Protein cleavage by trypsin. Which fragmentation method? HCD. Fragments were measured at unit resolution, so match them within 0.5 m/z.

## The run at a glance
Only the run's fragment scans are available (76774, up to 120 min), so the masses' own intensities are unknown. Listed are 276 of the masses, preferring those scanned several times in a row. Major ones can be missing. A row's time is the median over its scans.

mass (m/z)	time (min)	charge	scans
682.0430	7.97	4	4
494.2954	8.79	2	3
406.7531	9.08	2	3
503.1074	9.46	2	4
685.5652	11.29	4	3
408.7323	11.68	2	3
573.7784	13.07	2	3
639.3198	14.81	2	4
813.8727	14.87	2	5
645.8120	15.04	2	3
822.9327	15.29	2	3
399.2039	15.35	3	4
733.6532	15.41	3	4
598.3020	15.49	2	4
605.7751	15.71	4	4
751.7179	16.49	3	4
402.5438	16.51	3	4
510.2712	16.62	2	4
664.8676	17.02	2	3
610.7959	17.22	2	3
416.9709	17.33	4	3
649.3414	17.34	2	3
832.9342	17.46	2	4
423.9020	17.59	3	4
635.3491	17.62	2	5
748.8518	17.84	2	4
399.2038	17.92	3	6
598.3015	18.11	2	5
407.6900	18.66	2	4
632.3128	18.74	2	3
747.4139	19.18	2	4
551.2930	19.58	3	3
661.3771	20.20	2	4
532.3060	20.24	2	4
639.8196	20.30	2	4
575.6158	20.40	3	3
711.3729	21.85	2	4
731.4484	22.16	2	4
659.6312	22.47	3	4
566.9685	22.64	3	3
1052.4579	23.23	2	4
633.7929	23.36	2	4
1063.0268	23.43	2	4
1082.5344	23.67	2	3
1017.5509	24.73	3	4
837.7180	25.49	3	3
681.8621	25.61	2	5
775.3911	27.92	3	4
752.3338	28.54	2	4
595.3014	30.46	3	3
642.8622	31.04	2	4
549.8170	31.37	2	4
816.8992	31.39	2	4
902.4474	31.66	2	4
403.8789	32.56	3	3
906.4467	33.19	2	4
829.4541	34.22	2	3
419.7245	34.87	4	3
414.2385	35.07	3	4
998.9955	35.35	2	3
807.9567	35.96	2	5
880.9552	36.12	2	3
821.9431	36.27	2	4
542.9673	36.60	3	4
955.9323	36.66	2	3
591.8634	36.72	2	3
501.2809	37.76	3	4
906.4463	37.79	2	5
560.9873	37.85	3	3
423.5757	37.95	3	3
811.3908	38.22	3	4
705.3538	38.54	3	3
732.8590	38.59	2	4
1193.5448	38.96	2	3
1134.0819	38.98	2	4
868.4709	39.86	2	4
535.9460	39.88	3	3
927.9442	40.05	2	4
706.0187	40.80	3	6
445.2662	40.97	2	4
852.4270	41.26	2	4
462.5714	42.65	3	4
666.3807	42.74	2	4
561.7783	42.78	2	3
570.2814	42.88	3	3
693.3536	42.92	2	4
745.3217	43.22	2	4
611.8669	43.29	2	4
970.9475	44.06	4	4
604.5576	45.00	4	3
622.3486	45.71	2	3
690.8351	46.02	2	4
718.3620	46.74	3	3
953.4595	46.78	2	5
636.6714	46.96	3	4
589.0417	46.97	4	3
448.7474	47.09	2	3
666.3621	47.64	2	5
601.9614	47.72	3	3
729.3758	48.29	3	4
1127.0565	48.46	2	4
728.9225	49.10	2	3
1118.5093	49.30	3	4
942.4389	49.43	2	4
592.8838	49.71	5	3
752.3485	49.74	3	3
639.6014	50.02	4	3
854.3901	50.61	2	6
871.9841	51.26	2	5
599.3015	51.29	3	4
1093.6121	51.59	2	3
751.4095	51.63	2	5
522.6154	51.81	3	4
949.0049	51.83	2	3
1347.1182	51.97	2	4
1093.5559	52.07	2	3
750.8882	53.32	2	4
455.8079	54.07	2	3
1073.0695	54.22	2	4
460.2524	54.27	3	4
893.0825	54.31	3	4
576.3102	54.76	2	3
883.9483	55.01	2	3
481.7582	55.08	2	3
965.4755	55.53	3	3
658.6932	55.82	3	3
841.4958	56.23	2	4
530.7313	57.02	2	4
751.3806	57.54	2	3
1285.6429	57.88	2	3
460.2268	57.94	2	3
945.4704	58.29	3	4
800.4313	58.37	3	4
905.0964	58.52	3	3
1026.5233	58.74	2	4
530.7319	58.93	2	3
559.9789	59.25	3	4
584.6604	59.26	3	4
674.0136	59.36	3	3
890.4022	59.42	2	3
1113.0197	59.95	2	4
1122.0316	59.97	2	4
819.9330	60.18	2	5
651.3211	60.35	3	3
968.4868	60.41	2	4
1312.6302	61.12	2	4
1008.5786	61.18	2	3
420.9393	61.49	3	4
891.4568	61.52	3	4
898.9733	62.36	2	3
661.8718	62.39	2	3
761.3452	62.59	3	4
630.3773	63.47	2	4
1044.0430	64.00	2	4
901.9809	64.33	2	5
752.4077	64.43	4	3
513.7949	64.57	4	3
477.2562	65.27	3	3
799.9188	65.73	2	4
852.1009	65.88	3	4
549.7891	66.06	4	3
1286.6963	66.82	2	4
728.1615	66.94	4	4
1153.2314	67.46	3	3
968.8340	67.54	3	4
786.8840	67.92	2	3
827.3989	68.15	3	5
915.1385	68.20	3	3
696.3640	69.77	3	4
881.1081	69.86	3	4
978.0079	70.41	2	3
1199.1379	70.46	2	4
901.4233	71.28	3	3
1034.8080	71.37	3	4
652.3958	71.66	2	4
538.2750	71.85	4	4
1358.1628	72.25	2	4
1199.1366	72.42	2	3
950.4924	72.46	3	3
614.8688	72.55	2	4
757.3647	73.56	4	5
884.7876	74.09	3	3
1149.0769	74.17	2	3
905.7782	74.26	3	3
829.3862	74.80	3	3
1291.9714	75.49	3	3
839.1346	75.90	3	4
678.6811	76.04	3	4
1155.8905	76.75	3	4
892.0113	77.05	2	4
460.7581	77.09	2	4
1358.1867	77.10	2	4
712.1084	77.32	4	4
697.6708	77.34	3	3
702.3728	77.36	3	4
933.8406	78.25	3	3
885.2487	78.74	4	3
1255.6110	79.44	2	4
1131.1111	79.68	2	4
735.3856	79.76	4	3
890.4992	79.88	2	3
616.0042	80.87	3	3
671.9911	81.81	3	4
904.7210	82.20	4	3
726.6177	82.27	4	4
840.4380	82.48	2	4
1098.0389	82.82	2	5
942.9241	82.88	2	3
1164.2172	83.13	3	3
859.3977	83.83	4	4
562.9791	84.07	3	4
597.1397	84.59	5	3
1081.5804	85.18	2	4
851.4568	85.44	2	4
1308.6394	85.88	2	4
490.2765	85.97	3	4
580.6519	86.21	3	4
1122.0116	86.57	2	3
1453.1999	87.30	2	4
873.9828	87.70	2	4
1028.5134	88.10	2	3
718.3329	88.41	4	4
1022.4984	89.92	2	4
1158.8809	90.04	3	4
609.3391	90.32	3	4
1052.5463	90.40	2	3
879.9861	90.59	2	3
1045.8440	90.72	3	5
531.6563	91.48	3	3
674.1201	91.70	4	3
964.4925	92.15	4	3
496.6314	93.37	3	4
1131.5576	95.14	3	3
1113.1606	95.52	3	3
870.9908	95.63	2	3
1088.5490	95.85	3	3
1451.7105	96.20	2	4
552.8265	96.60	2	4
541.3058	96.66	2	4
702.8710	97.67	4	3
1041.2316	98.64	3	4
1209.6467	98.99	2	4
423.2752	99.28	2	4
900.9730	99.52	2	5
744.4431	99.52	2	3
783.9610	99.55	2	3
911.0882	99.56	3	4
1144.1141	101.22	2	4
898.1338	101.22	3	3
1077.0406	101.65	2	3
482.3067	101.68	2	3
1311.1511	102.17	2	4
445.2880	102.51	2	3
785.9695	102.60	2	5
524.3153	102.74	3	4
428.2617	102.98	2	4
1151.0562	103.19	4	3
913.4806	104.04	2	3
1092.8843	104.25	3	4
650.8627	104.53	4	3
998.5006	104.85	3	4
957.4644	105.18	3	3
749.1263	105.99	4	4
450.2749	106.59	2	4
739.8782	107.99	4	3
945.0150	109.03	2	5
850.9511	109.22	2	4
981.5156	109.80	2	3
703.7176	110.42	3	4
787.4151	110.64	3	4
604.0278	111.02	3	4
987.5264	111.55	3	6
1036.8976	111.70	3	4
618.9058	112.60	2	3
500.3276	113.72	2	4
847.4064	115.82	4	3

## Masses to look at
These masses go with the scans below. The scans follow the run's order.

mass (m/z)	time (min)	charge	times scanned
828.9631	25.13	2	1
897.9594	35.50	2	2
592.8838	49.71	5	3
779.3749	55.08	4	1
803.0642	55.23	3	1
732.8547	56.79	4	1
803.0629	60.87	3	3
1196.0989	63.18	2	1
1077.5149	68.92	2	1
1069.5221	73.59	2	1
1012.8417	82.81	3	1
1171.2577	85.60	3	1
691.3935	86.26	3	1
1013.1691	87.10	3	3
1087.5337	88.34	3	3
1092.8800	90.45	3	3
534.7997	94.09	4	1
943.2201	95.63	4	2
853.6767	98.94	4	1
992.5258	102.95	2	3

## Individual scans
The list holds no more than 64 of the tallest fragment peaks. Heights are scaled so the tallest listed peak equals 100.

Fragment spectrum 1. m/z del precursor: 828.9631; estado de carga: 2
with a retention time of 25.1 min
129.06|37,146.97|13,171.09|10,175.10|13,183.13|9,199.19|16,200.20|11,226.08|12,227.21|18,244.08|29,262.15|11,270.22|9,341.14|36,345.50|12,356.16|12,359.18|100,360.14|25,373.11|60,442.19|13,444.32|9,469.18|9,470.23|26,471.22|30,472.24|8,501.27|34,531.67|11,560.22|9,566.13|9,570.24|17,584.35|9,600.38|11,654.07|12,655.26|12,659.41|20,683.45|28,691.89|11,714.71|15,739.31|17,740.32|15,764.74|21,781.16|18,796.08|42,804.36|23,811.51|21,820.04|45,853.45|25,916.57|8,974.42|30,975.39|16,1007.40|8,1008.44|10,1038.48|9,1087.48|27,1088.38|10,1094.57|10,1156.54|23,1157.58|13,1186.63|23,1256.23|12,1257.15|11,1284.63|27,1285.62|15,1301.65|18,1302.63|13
Plausible peptides:
  KAGVDVLGISTDKPEK (99%)
Fragment matches:
373.11,y_3
820.04,parent-H2O(2+)
129.06,y_1-H2O
501.27,y_4
471.22,b_5
974.42,y_9
683.45,b_7
1284.63,b_13
1087.48,y_10
853.45,b_9
804.36,y_7
1186.63,y_11
1156.54,b_12
1301.65,y_12
570.24,b_6
975.39,y_9 iso1
1285.62,b_13 iso1
1302.63,y_12 iso1
1157.58,b_12 iso1
146.97,y_1
356.16,b_4
1088.38,y_10 iso1
183.13,b_2-NH3
472.24,b_5 iso1

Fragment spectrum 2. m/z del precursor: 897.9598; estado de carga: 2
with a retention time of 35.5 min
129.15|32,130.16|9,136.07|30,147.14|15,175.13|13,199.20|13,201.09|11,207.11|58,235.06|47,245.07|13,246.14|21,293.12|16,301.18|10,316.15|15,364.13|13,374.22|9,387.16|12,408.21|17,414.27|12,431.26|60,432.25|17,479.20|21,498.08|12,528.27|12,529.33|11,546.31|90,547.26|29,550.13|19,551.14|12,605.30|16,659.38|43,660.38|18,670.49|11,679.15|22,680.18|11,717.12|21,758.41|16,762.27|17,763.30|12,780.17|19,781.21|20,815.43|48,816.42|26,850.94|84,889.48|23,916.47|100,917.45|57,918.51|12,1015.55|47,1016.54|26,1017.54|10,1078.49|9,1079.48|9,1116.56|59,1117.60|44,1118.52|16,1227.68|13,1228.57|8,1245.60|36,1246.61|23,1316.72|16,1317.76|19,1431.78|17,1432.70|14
Plausible peptides:
  AYEDAETVTGVIN[+0.9840]GKVK (98%)
Fragment matches:
916.47,y_9
546.31,y_5
431.26,y_4
1116.56,y_11
207.11,a_2
917.45,y_9 iso1
815.43,y_8
1015.55,y_10
235.06,b_2
1117.60,y_11 iso1
659.38,y_6
1245.60,y_12
129.15,y_1-H2O
136.07,imm Y
547.26,y_5 iso1
1016.54,y_10 iso1
816.42,y_8 iso1
1246.61,y_12 iso1
679.15,b_6
246.14,y_2
479.20,b_4
780.17,b_7
550.13,b_5
660.38,y_6 iso1
432.25,y_4 iso1
408.21,y_8(2+)
1431.78,y_14
762.27,b_7-H2O
758.41,y_7
1316.72,y_13
147.14,y_1
1432.70,y_14 iso1
364.13,b_3
1227.68,y_12-H2O
528.27,y_5-H2O
414.27,y_4-NH3
680.18,b_6 iso1
374.22,y_3
1228.57,y_12-H2O iso1

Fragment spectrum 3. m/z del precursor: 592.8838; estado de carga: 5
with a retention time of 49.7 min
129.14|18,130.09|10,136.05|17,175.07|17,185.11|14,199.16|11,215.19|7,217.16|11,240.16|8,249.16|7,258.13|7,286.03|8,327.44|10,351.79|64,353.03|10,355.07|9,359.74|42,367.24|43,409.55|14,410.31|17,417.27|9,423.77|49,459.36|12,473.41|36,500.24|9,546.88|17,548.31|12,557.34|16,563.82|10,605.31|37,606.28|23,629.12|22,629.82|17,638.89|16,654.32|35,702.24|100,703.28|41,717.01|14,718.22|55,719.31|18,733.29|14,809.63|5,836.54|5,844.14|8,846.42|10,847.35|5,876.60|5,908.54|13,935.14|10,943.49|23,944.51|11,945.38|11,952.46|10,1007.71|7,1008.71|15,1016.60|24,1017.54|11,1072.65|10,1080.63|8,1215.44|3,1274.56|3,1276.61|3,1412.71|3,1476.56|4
Plausible peptides:
  M[+15.9949]RHYEIVFM[+15.9949]VHPDQSEQVPGMIER (99%)
Fragment matches:
702.24,y_6
351.79,y_6(2+)
423.77,b_6(2+)
367.24,b_5(2+)
703.28,y_6 iso1
605.31,y_5
473.41,b_7(2+)
1016.60,b_16(2+)
175.07,y_1
136.05,imm Y
546.88,b_8(2+)
1008.71,y_17(2+)
733.29,b_5
908.54,b_14(2+)
548.31,y_4
945.38,b_7
935.14,y_16(2+)
846.42,b_6
417.27,y_3
286.03,b_2-H2O or y_2-H2O
1080.63,b_17(2+)
1007.71,b_16-H2O(2+)
847.35,b_6 iso1

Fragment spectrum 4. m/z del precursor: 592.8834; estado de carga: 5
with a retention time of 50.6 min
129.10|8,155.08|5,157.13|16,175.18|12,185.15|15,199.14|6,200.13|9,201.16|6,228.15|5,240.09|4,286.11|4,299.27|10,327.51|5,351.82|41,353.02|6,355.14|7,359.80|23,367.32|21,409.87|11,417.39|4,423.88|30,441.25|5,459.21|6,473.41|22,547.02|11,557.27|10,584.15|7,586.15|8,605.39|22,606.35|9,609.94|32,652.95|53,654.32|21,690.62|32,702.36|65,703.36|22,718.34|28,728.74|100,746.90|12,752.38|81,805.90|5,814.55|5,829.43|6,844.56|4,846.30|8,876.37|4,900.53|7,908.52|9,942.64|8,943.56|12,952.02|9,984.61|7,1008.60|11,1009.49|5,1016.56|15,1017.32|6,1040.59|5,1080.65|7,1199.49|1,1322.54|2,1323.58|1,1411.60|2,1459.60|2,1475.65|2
Same precursor as scan 3. Recurring here: that scan's b_16(2+), b_17(2+), y_1, y_3, y_5, y_6, y_6(2+) and y_17(2+).
Plausible peptides:
  M[+15.9949]RHYEIVFM[+15.9949]VHPDQSEQVPGMIER (99%)
Fragment matches:
702.36,y_6
351.82,y_6(2+)
423.88,b_6(2+)
473.41,b_7(2+)
703.36,y_6 iso1
605.39,y_5
367.32,b_5(2+)
157.13,y_1-H2O
1016.56,b_16(2+)
175.18,y_1
1008.60,y_17(2+)
547.02,b_8(2+)
908.52,b_14(2+)
606.35,y_5 iso1
952.02,b_15(2+)
586.15,b_4-H2O
846.30,b_6
1080.65,b_17(2+)
829.43,b_6-NH3
441.25,b_3
1040.59,y_9-H2O
417.39,y_3
844.56,b_13(2+)
1475.65,b_11

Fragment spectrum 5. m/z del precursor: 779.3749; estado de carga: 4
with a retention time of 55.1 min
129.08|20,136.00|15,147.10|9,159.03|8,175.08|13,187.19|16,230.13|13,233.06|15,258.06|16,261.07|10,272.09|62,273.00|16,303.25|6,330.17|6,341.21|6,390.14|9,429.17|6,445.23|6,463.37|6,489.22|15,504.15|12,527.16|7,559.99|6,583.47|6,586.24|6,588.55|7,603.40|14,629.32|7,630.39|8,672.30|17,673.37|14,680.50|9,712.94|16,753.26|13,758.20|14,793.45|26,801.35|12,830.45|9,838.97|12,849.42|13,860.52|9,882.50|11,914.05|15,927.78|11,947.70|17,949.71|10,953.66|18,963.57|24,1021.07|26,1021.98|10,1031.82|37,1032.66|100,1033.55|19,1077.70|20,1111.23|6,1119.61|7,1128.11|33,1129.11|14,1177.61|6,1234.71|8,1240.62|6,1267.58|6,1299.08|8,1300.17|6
Plausible peptides:
  QEPYENVTLDVEEQHQGSVMQALGERK (99%)
Fragment matches:
1031.82,y_9
1128.11,y_20(2+)
1021.07,y_18(2+)
963.57,y_17(2+)
129.08,y_1-H2O
1077.70,y_19(2+)
258.06,b_2
489.22,y_4
136.00,imm Y
914.05,y_16(2+)
230.13,a_2
849.42,y_15(2+)
801.35,y_7
860.52,b_7 or y_23-H2O(3+)
147.10,y_1
1234.71,y_22(2+)
1299.08,y_23(2+)
629.32,b_5-H2O
588.55,y_11(2+)
559.99,y_10(2+)
1177.61,y_21(2+)
303.25,y_2

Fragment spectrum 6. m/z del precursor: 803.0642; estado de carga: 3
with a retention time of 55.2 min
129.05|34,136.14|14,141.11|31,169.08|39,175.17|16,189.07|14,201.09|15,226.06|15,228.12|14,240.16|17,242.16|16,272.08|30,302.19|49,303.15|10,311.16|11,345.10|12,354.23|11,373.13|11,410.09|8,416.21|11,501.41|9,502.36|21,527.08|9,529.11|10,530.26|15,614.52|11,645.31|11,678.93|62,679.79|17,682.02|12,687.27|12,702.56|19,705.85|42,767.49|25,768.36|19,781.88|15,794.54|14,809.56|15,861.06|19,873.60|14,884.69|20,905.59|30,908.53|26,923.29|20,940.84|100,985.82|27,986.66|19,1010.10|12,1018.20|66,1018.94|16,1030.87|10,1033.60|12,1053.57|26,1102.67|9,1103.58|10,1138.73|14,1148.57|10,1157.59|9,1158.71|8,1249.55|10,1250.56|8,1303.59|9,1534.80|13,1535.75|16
Plausible peptides:
  MGIAPQQM[+15.9949]LFVGDSRN[+0.9840]DIQAAK (80%)
Fragment matches:
1018.20,y_18(2+)
678.93,y_18(3+)
302.19,b_3
129.05,y_1-H2O
272.08,y_3-NH3
905.59,y_16(2+)
1053.57,y_19(2+)
502.36,y_9(2+)
530.26,y_5
201.09,y_2-NH3
189.07,b_2
1138.73,y_21(2+)
1534.80,y_14
645.31,y_6 or b_12(2+)
373.13,b_4

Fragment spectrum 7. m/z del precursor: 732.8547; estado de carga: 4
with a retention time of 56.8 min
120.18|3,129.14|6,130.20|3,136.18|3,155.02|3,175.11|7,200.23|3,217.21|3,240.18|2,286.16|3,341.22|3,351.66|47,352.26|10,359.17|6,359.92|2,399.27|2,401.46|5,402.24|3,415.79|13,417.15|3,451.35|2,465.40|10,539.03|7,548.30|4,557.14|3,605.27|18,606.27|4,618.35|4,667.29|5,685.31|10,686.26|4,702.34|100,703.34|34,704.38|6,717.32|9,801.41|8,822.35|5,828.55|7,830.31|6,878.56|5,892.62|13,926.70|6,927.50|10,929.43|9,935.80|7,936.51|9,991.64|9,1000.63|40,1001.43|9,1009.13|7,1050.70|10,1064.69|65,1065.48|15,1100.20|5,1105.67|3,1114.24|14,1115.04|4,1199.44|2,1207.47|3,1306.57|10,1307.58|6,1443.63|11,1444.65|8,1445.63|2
Compared with scan 4, this peptide measures about 31.99 Da lighter. Shared peaks include scan 4's y_1, y_3, y_5, y_6 and y_6(2+). Moved by the same mass, divided by the ion's charge: that scan's b_11 to 1443.63, b_13(2+) to 828.55, b_14(2+) to 892.62, b_17(2+) to 1064.69.
Plausible peptides:
  MRHYEIVFMVHPDQSEQVPGMIER (99%)
Fragment matches:
702.34,y_6
1064.69,b_17(2+)
351.66,y_6(2+)
1000.63,y_17(2+) or b_16(2+)
703.34,y_6 iso1
605.27,y_5
1114.24,b_18(2+)
415.79,b_6(2+)
892.62,b_14(2+)
1443.63,b_11
1306.57,b_10
685.31,y_6-NH3
465.40,b_7(2+) or y_8(2+)
929.43,y_8 or b_7
717.32,b_5
991.64,b_16-H2O(2+) or y_17-H2O(2+)
1444.65,b_11 iso1
801.41,y_7
828.55,b_13(2+)
175.11,y_1
1307.58,b_10 iso1
359.17,b_5(2+)
830.31,b_6
548.30,y_4
606.27,y_5 iso1
686.26,y_6-NH3 iso1
136.18,imm Y
417.15,y_3
120.18,imm F
1207.47,b_9
286.16,y_2-H2O
399.27,y_3-H2O

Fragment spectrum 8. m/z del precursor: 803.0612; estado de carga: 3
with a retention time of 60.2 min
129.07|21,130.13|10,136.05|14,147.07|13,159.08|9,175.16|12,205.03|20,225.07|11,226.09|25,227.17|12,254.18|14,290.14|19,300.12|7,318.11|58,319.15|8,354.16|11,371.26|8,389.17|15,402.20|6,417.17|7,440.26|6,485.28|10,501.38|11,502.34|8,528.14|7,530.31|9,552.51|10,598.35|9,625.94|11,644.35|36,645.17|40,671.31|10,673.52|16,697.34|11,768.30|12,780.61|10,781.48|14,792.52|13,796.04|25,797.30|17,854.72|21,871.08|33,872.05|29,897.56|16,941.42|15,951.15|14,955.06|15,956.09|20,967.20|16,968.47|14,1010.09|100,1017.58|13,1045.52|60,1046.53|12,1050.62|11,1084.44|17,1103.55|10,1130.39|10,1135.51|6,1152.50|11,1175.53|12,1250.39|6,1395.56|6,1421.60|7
Plausible peptides:
  M[+15.9949]GIAPQQMLFVGDSRN[+0.9840]DIQAAK (85%)
Fragment matches:
1010.09,y_18(2+)
1045.52,y_19(2+)
318.11,b_3
645.17,y_6 or b_12(2+)
129.07,y_1-H2O
205.03,b_2
290.14,a_3
797.30,parent-H2O(3+)
897.56,y_16(2+)
389.17,b_4
968.47,b_9-H2O
147.07,y_1
768.30,y_14(2+)
1175.53,y_11
1130.39,y_21(2+)
530.31,y_5
371.26,b_4-H2O
300.12,b_3-H2O
417.17,y_4
1421.60,y_13

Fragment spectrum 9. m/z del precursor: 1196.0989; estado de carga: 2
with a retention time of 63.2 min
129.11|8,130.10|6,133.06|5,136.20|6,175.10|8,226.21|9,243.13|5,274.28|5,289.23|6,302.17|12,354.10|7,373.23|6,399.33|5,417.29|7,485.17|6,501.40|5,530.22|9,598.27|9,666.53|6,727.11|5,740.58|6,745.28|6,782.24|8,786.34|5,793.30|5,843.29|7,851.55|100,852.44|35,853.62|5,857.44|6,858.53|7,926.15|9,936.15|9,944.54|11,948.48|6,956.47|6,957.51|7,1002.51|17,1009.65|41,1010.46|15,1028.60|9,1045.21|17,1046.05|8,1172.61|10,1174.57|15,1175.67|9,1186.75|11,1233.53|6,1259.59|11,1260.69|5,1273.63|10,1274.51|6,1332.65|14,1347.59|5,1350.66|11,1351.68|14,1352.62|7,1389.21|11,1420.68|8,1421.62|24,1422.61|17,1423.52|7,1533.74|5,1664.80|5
Plausible peptides:
  MGIAPQQMLFVGDSRNDIQAAK with an M+1 precursor (80%)
  MGIAPQQ[+0.9840]MLFVGDSRNDIQAAK (10%)
Either deamidation, or the instrument picked a heavier isotope.
Fragment matches (first sequence):
1009.65,y_18(2+)
1045.21,y_19(2+)
1002.51,y_9
1174.57,y_11
302.17,b_3
1186.75,parent-H2O(2+)
1273.63,y_12 or b_12
1175.67,y_11 iso1
530.22,y_5
598.27,b_6
1420.68,y_13
129.11,y_1-H2O
417.29,y_4
373.23,b_4
289.23,y_3
857.44,b_8
1533.74,y_14
1664.80,y_15
274.28,a_3
399.33,y_4-H2O

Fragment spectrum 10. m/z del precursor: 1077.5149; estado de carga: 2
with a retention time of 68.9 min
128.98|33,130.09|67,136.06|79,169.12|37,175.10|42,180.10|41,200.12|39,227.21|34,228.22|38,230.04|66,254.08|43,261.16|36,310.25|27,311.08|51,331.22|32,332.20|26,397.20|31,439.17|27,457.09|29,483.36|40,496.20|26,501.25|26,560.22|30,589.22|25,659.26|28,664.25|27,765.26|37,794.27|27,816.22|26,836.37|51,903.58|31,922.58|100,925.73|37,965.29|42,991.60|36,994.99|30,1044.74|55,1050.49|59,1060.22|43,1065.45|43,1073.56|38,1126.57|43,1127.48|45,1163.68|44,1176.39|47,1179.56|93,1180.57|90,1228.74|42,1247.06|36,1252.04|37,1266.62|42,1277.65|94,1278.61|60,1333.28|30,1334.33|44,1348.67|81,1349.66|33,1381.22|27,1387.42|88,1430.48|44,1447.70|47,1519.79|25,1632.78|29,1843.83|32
Plausible peptides:
  YM[+15.9949]PNGGAVANITLATSESWR (99%)
Fragment matches:
922.58,y_18(2+)
1277.65,y_11
1348.67,y_12
1278.61,y_11 iso1
1050.49,y_9
836.37,y_7
311.08,b_2
1447.70,y_13
1163.68,y_10
175.10,y_1
765.26,y_6
1349.66,y_12 iso1
1843.83,y_18
560.22,y_4-NH3
1632.78,y_16
664.25,y_5

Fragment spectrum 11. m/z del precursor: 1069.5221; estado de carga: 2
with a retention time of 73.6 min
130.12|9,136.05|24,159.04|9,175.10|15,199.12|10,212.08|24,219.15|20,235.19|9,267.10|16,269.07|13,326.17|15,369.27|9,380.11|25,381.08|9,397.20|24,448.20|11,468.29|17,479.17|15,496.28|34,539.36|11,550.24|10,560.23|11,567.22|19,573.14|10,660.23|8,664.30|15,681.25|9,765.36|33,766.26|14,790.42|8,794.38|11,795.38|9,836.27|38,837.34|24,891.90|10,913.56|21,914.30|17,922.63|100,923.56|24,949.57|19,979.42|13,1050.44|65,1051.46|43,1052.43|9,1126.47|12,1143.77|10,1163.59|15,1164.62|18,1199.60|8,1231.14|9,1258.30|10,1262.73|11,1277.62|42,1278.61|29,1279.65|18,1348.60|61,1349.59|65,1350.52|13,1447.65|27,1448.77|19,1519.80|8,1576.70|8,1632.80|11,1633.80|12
Relative to scan 10, the neutral mass is about 15.99 Da lighter. Recurring here: scan 10's y_7, y_9, y_10, y_11, y_12, y_13, y_16 and y_18(2+).
Plausible peptides:
  YMPNGGAVANITLATSESWR (99%)
Fragment matches:
922.63,y_18(2+)
1349.59,y_12 iso1
1050.44,y_9
1348.60,y_12
1051.46,y_9 iso1
1277.62,y_11
836.27,y_7
765.36,y_6
1278.61,y_11 iso1
1447.65,y_13
837.34,y_7 iso1
913.56,y_18-H2O(2+)
1448.77,y_13 iso1
267.10,a_2
664.30,y_5
1163.59,y_10
175.10,y_1
766.26,y_6 iso1
1633.80,y_16 iso1
448.20,y_3
560.23,y_4-NH3
1632.80,y_16
159.04,imm W
790.42,b_8

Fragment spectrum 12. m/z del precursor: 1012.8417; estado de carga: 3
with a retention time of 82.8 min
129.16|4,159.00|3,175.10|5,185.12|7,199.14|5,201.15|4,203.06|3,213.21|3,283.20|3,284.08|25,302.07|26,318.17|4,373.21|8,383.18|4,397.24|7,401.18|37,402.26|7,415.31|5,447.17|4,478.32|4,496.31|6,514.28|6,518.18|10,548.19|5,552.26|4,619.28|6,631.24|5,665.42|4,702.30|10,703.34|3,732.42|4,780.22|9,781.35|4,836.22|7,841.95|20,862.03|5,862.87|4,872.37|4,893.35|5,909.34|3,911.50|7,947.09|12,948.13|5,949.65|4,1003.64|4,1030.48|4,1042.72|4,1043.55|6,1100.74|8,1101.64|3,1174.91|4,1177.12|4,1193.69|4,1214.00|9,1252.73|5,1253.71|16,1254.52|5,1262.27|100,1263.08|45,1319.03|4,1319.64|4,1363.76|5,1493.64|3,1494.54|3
Plausible peptides:
  TTVVIPPQNDIDLHANDMNFVAIAENGK (99%)
Fragment matches:
1262.27,y_23(2+)
401.18,b_4
302.07,b_3
284.08,b_3-H2O
841.95,y_23(3+)
1253.71,y_23-NH3(2+)
518.18,y_5
702.30,y_7
1214.00,y_22(2+)
373.21,a_4
185.12,b_2-H2O
402.26,b_4 iso1
514.28,b_5
496.31,b_5-H2O
175.10,a_2
631.24,y_6
383.18,b_4-H2O
872.37,y_16(2+)
447.17,y_4
318.17,y_3
203.06,b_2
1494.54,y_14 iso1
1493.64,y_14
703.34,y_7 iso1

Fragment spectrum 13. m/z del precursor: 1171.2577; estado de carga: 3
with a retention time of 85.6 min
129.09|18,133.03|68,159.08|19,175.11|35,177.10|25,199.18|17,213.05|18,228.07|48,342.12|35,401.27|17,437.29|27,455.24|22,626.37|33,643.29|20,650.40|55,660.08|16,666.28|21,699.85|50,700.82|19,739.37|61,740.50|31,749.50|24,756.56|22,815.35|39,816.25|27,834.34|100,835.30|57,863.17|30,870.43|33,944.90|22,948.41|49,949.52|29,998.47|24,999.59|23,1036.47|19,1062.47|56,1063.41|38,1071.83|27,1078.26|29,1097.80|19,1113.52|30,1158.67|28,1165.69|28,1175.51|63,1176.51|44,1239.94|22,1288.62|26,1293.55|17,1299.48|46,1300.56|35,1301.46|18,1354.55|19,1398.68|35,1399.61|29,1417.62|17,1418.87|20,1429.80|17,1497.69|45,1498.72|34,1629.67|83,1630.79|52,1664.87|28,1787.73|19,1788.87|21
Plausible peptides:
  IGDRIAIMQN[+0.9840]GEVVQVGTPDEILNNPANDYVR (65%)
  IGDRIAIMQN[+0.9840]GEVVQVGTPDEIINNPANDYVR (30%)
These differ only by I and L, which have the same mass.
Fragment matches (first sequence):
834.34,y_7
1629.67,y_14
1175.51,y_10
739.37,b_7
835.30,y_7 iso1
1062.47,y_9
650.40,b_12(2+)
1630.79,y_14 iso1
699.85,b_13(2+)
948.41,y_8
1299.48,b_12
1497.69,b_14
1176.51,y_10 iso1
815.35,y_14(2+)
1063.41,y_9 iso1
1300.56,b_12 iso1
1398.68,b_13
175.11,y_1
1498.72,b_14 iso1
626.37,b_6
870.43,b_8
740.50,b_7 iso1
1113.52,b_10
863.17,b_16(2+)
949.52,y_8 iso1
437.29,y_3
1288.62,y_11
998.47,b_9
749.50,b_14(2+)
666.28,y_5
1788.87,y_16 iso1
1787.73,y_16
1417.62,y_12

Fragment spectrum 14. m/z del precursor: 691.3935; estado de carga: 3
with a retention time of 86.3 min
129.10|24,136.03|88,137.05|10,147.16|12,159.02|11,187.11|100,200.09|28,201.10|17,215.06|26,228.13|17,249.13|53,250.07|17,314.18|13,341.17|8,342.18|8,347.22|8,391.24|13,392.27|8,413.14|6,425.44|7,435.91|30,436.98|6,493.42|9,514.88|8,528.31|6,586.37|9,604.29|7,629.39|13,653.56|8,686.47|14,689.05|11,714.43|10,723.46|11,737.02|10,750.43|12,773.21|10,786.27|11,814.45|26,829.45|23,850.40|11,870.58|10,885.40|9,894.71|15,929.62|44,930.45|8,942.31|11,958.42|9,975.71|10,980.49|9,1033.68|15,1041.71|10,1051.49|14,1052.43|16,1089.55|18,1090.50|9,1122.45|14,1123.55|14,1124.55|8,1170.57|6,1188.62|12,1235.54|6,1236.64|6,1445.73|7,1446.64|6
Plausible peptides:
  TIAELVEQFNLPIEKTVK (99%)
Fragment matches:
187.11,a_2
929.62,y_16(2+)
814.45,y_7
215.06,b_2
129.10,y_1-H2O
829.45,y_14(2+)
228.13,y_2-H2O
147.16,y_1
1188.62,y_10
723.46,y_12(2+)
1041.71,y_9
714.43,y_12-H2O(2+)
773.21,y_13(2+)
347.22,y_3
604.29,y_5
1445.73,y_12
1170.57,y_10-H2O
1446.64,y_12 iso1
528.31,b_5

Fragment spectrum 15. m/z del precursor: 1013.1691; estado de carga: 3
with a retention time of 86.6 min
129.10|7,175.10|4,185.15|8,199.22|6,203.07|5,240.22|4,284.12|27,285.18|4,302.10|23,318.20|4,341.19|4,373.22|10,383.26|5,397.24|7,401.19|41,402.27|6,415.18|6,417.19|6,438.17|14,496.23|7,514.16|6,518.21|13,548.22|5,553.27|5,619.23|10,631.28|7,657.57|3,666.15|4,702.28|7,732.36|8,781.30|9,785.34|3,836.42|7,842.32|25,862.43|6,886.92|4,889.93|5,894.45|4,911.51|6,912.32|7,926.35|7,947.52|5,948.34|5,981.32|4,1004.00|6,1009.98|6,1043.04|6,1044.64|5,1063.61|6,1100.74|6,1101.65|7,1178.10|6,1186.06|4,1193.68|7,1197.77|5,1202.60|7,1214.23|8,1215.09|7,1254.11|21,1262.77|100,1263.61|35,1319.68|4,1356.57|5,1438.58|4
Plausible peptides:
  TTVVIPPQNDIDLHANDMN[+0.9840]FVAIAENGK (45%)
  TTVVIPPQNDIDLHAN[+0.9840]DMNFVAIAENGK (25%)
  TTVVIPPQN[+0.9840]DIDLHANDMNFVAIAENGK (15%)
Localization is not certain.
Fragment matches (first sequence):
1262.77,y_23(2+)
401.19,b_4
284.12,b_3-H2O
842.32,y_23(3+)
302.10,b_3
518.21,y_5
373.22,a_4
1214.23,y_22(2+)
185.15,b_2-H2O
702.28,y_7
1101.65,y_20(2+)
496.23,b_5-H2O
836.42,b_8
631.28,y_6
129.10,y_1-H2O
514.16,b_5
1063.61,y_10
402.27,b_4 iso1
383.26,b_4-H2O
1044.64,y_19(2+)
203.07,b_2
318.20,y_3
175.10,a_2

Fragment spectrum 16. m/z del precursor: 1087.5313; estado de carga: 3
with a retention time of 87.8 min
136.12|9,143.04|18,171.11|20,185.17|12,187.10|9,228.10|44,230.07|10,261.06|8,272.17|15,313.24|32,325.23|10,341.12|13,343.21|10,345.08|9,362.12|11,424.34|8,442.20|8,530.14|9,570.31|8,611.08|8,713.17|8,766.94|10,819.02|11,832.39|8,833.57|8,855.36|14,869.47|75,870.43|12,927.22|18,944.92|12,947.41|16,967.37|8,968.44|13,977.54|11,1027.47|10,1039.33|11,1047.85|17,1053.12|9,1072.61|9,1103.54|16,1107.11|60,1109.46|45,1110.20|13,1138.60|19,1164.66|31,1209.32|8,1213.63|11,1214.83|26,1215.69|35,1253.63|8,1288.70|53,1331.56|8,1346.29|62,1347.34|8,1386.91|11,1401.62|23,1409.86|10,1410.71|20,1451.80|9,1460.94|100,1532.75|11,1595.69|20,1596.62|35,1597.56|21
Plausible peptides:
  VAGITQDFTDGTTTN[+0.9840]TGRGLDVAISQNGFFR (98%)
Fragment matches:
1460.94,y_27(2+)
869.47,y_16(2+)
1346.29,y_25(2+)
1107.11,y_21(2+)
1288.70,y_24(2+)
228.10,b_3
313.24,a_4
1164.66,y_22(2+)
171.11,b_2
1138.60,y_10
927.22,y_17(2+)
143.04,a_2
855.36,y_7
341.12,b_4
968.44,y_8
1039.33,y_9
819.02,y_15(2+)
977.54,y_18(2+)
1451.80,y_27-H2O(2+)
1053.12,b_21-H2O(2+)
832.39,b_8
442.20,b_5
1253.63,y_11
424.34,b_5-H2O
570.31,b_6

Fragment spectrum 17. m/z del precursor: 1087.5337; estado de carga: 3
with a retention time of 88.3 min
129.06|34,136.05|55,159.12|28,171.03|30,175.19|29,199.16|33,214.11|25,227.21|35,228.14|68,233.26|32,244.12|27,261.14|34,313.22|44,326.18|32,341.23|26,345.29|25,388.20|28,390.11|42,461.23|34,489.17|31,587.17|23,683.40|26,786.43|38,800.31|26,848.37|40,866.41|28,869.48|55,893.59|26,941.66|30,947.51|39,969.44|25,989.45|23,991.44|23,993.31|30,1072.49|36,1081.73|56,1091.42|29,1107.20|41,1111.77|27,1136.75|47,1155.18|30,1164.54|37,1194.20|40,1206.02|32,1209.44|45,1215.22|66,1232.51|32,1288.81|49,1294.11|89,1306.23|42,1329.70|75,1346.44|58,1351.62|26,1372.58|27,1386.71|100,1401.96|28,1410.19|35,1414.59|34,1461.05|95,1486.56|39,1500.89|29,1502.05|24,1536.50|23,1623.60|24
Same precursor as scan 16. A modification may sit on another residue here, which would move the fragments between the two sites. Recurring here: scan 16's b_2, b_3, b_4, y_21(2+), y_22(2+), y_24(2+), y_25(2+) and y_27(2+).
Plausible peptides:
  VAGITQDFTDGTTTNTGRGLDVAISQN[+0.9840]GFFR (65%)
  VAGITQDFTDGTTTN[+0.9840]TGRGLDVAISQNGFFR (15%)
  VAGITQDFTDGTTTNTGRGLDVAISQ[+0.9840]NGFFR (5%)
Localization is not certain.
Fragment matches (first sequence):
1461.05,y_27(2+)
228.14,b_3
1215.22,y_23(2+)
1346.44,y_25(2+)
1081.73,parent-H2O(3+)
1288.81,y_24(2+)
1107.20,y_21(2+)
947.51,b_19(2+)
1164.54,y_22(2+)
1410.19,y_26(2+)
171.03,b_2
175.19,y_1
341.23,b_4
969.44,y_8
1623.60,b_16

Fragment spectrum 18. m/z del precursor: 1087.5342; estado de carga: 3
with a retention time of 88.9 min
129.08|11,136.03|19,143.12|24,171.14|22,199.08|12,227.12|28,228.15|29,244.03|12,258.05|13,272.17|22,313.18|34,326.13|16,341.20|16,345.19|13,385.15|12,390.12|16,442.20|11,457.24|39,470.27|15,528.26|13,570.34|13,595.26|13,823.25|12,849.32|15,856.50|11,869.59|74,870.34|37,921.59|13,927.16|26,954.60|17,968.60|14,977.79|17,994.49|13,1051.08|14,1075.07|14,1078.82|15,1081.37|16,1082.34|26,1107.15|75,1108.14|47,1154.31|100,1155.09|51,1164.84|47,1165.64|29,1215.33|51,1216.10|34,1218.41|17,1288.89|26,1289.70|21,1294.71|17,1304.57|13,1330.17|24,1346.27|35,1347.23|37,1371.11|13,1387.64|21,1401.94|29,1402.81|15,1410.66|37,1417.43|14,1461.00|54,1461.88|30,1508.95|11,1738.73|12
The same precursor as scan 16. A modification may sit on another residue here, which would move the fragments between the two sites. Recurring here: scan 16's b_6, y_17(2+), y_18(2+), y_21(2+), y_22(2+), y_24(2+), y_25(2+) and y_27(2+).
Plausible peptides:
  VAGITQDFTDGTTTNTGRGLDVAISQN[+0.9840]GFFR (55%)
  VAGITQDFTDGTTTN[+0.9840]TGRGLDVAISQNGFFR (30%)
  VAGITQDFTDGTTTNTGRGLDVAISQ[+0.9840]NGFFR (5%)
Localization is not certain.
Fragment matches (first sequence):
1107.15,y_21(2+)
1461.00,y_27(2+)
1215.33,y_23(2+)
1164.84,y_22(2+)
870.34,y_16(2+)
1410.66,y_26(2+)
1346.27,y_25(2+)
313.18,a_4
228.15,b_3
1288.89,y_24(2+)
927.16,y_17(2+)
143.12,a_2
171.14,b_2
1387.64,b_28-H2O(2+)
977.79,y_18(2+)
341.20,b_4
1078.82,y_20(2+)
570.34,b_6
385.15,y_6(2+)
1738.73,y_16
442.20,b_5
856.50,y_7

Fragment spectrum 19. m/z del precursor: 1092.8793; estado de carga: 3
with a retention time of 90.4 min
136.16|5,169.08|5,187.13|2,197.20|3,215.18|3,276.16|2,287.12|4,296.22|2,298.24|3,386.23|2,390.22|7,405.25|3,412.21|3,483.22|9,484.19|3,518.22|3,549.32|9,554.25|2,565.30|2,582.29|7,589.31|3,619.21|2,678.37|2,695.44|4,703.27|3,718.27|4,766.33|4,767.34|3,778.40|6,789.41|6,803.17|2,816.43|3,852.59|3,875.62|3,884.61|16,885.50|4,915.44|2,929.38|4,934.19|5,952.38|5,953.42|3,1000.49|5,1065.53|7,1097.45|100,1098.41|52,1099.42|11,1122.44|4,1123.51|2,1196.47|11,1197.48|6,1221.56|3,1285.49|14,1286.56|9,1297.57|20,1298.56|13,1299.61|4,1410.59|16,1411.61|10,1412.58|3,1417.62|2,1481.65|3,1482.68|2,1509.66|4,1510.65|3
Plausible peptides:
  MK[+42.0106]EIAEAYLGHPVTNAVITVPAYFNDSQR (30%)
Fragment matches:
1097.45,y_9
1098.41,y_9 iso1
1297.57,y_11
884.61,b_16(2+)
1410.59,y_12
1285.49,b_11
1298.56,y_11 iso1
1196.47,y_10
1411.61,y_12 iso1
549.32,y_9(2+)
1286.56,b_11 iso1
390.22,y_3
1197.48,y_10 iso1
136.16,imm Y
1000.49,y_8
1509.66,y_13
766.33,y_6
929.38,y_7
1510.65,y_13 iso1
1481.65,b_13
619.21,y_5
1482.68,b_13 iso1

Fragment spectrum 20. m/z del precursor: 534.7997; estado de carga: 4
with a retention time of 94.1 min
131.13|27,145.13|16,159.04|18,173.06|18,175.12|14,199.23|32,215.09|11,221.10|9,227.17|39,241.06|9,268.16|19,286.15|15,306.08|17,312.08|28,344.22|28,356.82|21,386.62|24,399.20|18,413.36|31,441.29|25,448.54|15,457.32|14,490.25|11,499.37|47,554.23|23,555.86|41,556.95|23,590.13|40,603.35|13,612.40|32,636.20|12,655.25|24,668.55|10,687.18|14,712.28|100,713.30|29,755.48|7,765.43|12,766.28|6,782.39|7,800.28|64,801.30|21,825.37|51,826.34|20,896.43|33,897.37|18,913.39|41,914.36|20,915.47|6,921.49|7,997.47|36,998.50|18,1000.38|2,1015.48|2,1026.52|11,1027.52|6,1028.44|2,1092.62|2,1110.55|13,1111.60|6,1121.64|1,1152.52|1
Plausible peptides:
  SAN[+0.9840]KGMPILLLTALGTIEHR (95%)
Fragment matches:
712.28,y_6
800.28,b_8
825.37,y_7
499.37,y_9(2+)
555.86,y_10(2+)
913.39,b_9
590.13,b_6
997.47,y_9
896.43,y_8
612.40,y_11(2+)
413.36,y_7(2+)
713.30,y_6 iso1
344.22,b_7(2+)
312.08,y_2
441.29,y_3
655.25,y_5
554.23,y_4
356.82,y_6(2+)
801.30,b_8 iso1
826.34,y_7 iso1
914.36,b_9 iso1
998.50,y_9 iso1
159.04,b_2
897.37,y_8 iso1
457.32,b_9(2+)
687.18,b_7
175.12,y_1
1110.55,y_10
603.35,y_11-H2O(2+)
1026.52,b_10
221.10,y_3(2+) or b_5-H2O(2+)
782.39,b_8-H2O
1027.52,b_10 iso1
1111.60,y_10 iso1
1121.64,b_11-H2O

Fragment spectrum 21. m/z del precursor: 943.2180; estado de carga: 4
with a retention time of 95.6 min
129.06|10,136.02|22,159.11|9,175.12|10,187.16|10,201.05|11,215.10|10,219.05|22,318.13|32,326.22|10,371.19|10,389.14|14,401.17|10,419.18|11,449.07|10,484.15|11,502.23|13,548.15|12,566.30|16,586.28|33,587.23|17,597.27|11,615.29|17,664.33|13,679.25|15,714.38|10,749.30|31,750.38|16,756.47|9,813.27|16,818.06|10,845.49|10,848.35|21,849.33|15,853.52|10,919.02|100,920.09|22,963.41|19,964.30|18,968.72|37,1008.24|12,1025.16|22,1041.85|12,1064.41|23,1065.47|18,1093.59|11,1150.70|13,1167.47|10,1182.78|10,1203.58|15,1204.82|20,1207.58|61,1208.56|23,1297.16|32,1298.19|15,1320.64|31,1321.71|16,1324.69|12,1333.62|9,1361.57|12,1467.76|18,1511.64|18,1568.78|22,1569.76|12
Plausible peptides:
  TENNRVVNFEGTPDMIGKFVDVEITDVYPNSLR with an M+1 precursor (50%)
  TENNRVVN[+0.9840]FEGTPDMIGKFVDVEITDVYPNSLR (5%)
  TENNRVVNFEGTPDMIGKFVDVEITDVYPN[+0.9840]SLR (5%)
Fragment matches (first sequence):
586.28,y_5
749.30,y_6
1064.41,y_9
136.02,imm Y
1568.78,y_28-H2O(2+)
848.35,y_7
1204.82,y_21(2+)
963.41,y_8
1065.47,y_9 iso1
615.29,b_5
750.38,y_6 iso1
813.27,b_7
1203.58,b_10
1361.57,b_12
597.27,b_5-H2O
175.12,y_1
1182.78,b_21(2+)
714.38,b_6
1333.62,a_12

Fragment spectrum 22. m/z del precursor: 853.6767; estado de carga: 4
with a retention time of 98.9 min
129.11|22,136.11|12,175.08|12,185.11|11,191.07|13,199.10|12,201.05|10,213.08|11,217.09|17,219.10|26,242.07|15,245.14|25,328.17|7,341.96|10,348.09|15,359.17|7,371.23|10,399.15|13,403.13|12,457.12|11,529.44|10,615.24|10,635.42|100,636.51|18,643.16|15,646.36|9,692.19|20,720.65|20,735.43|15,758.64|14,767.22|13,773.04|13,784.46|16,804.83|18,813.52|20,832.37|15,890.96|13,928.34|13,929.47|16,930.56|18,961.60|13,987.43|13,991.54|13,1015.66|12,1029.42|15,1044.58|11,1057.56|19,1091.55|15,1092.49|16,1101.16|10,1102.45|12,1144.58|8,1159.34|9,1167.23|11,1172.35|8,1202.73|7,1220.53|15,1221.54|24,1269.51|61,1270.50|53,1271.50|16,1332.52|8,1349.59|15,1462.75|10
Plausible peptides:
  M[+15.9949]AEQSLEAGHYSLVVLDLGLPDEDGLHFLAR (99%)
Fragment matches:
635.42,y_11(2+)
1269.51,y_11
1270.50,y_11 iso1
219.10,b_2
813.52,y_7
720.65,y_13(2+)
1057.56,y_9
930.56,b_17(2+)
643.16,y_5
348.09,b_3
890.96,y_16(2+)
928.34,y_8
191.07,a_2
987.43,b_18(2+)
136.11,imm Y
1015.66,b_19(2+)
175.08,y_1
201.05,b_2-H2O
529.44,y_9(2+)
359.17,y_3

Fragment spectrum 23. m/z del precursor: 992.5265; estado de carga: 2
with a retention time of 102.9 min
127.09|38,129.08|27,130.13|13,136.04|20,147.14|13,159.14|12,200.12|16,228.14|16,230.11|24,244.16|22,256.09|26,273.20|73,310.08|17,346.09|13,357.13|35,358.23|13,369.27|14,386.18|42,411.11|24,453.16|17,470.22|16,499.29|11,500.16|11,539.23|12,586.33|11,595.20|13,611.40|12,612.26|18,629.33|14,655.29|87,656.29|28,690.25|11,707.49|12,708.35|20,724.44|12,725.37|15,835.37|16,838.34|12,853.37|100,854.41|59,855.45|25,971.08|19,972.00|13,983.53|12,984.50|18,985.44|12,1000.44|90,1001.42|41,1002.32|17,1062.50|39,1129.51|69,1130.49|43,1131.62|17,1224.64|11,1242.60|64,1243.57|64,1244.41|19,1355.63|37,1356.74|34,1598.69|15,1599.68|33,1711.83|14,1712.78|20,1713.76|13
Plausible peptides:
  EQKIIENQVNKLNEER (90%)
Fragment matches:
1129.51,y_9
1243.57,y_10
1130.49,y_9 iso1
386.18,b_3
1355.63,y_11-NH3
1356.74,y_11-NH3 iso1
230.11,a_2
1244.41,y_10 iso1
612.26,b_5
1598.69,y_13
369.27,b_3-NH3
595.20,b_5-NH3
838.34,b_7-NH3
724.44,b_6-NH3
499.29,b_4

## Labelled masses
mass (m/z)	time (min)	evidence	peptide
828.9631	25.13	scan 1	KAGVDVLGISTDKPEK
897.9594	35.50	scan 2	AYEDAETVTGVIN[+0.9840]GKVK
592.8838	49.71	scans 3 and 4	M[+15.9949]RHYEIVFM[+15.9949]VHPDQSEQVPGMIER
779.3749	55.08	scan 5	QEPYENVTLDVEEQHQGSVMQALGERK
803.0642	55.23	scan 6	MGIAPQQM[+15.9949]LFVGDSRN[+0.9840]DIQAAK (uncertain)
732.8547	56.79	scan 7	MRHYEIVFMVHPDQSEQVPGMIER
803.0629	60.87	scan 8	M[+15.9949]GIAPQQMLFVGDSRN[+0.9840]DIQAAK
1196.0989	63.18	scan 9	MGIAPQQMLFVGDSRNDIQAAK with an M+1 precursor (uncertain)
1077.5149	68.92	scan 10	YM[+15.9949]PNGGAVANITLATSESWR
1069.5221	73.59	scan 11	YMPNGGAVANITLATSESWR
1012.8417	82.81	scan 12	TTVVIPPQNDIDLHANDMNFVAIAENGK
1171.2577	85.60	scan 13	IGDRIAIMQN[+0.9840]GEVVQVGTPDEILNNPANDYVR (I or L uncertain)
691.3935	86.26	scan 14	TIAELVEQFNLPIEKTVK
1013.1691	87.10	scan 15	TTVVIPPQNDIDLHANDMN[+0.9840]FVAIAENGK (only a guess)
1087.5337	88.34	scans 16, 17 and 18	VAGITQDFTDGTTTN[+0.9840]TGRGLDVAISQNGFFR
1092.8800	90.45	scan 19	MK[+42.0106]EIAEAYLGHPVTNAVITVPAYFNDSQR (only a guess)
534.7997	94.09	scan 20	SAN[+0.9840]KGMPILLLTALGTIEHR
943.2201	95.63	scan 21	TENNRVVNFEGTPDMIGKFVDVEITDVYPNSLR with an M+1 precursor (only a guess)
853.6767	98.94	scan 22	M[+15.9949]AEQSLEAGHYSLVVLDLGLPDEDGLHFLAR
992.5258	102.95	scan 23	EQKIIENQVNKLNEER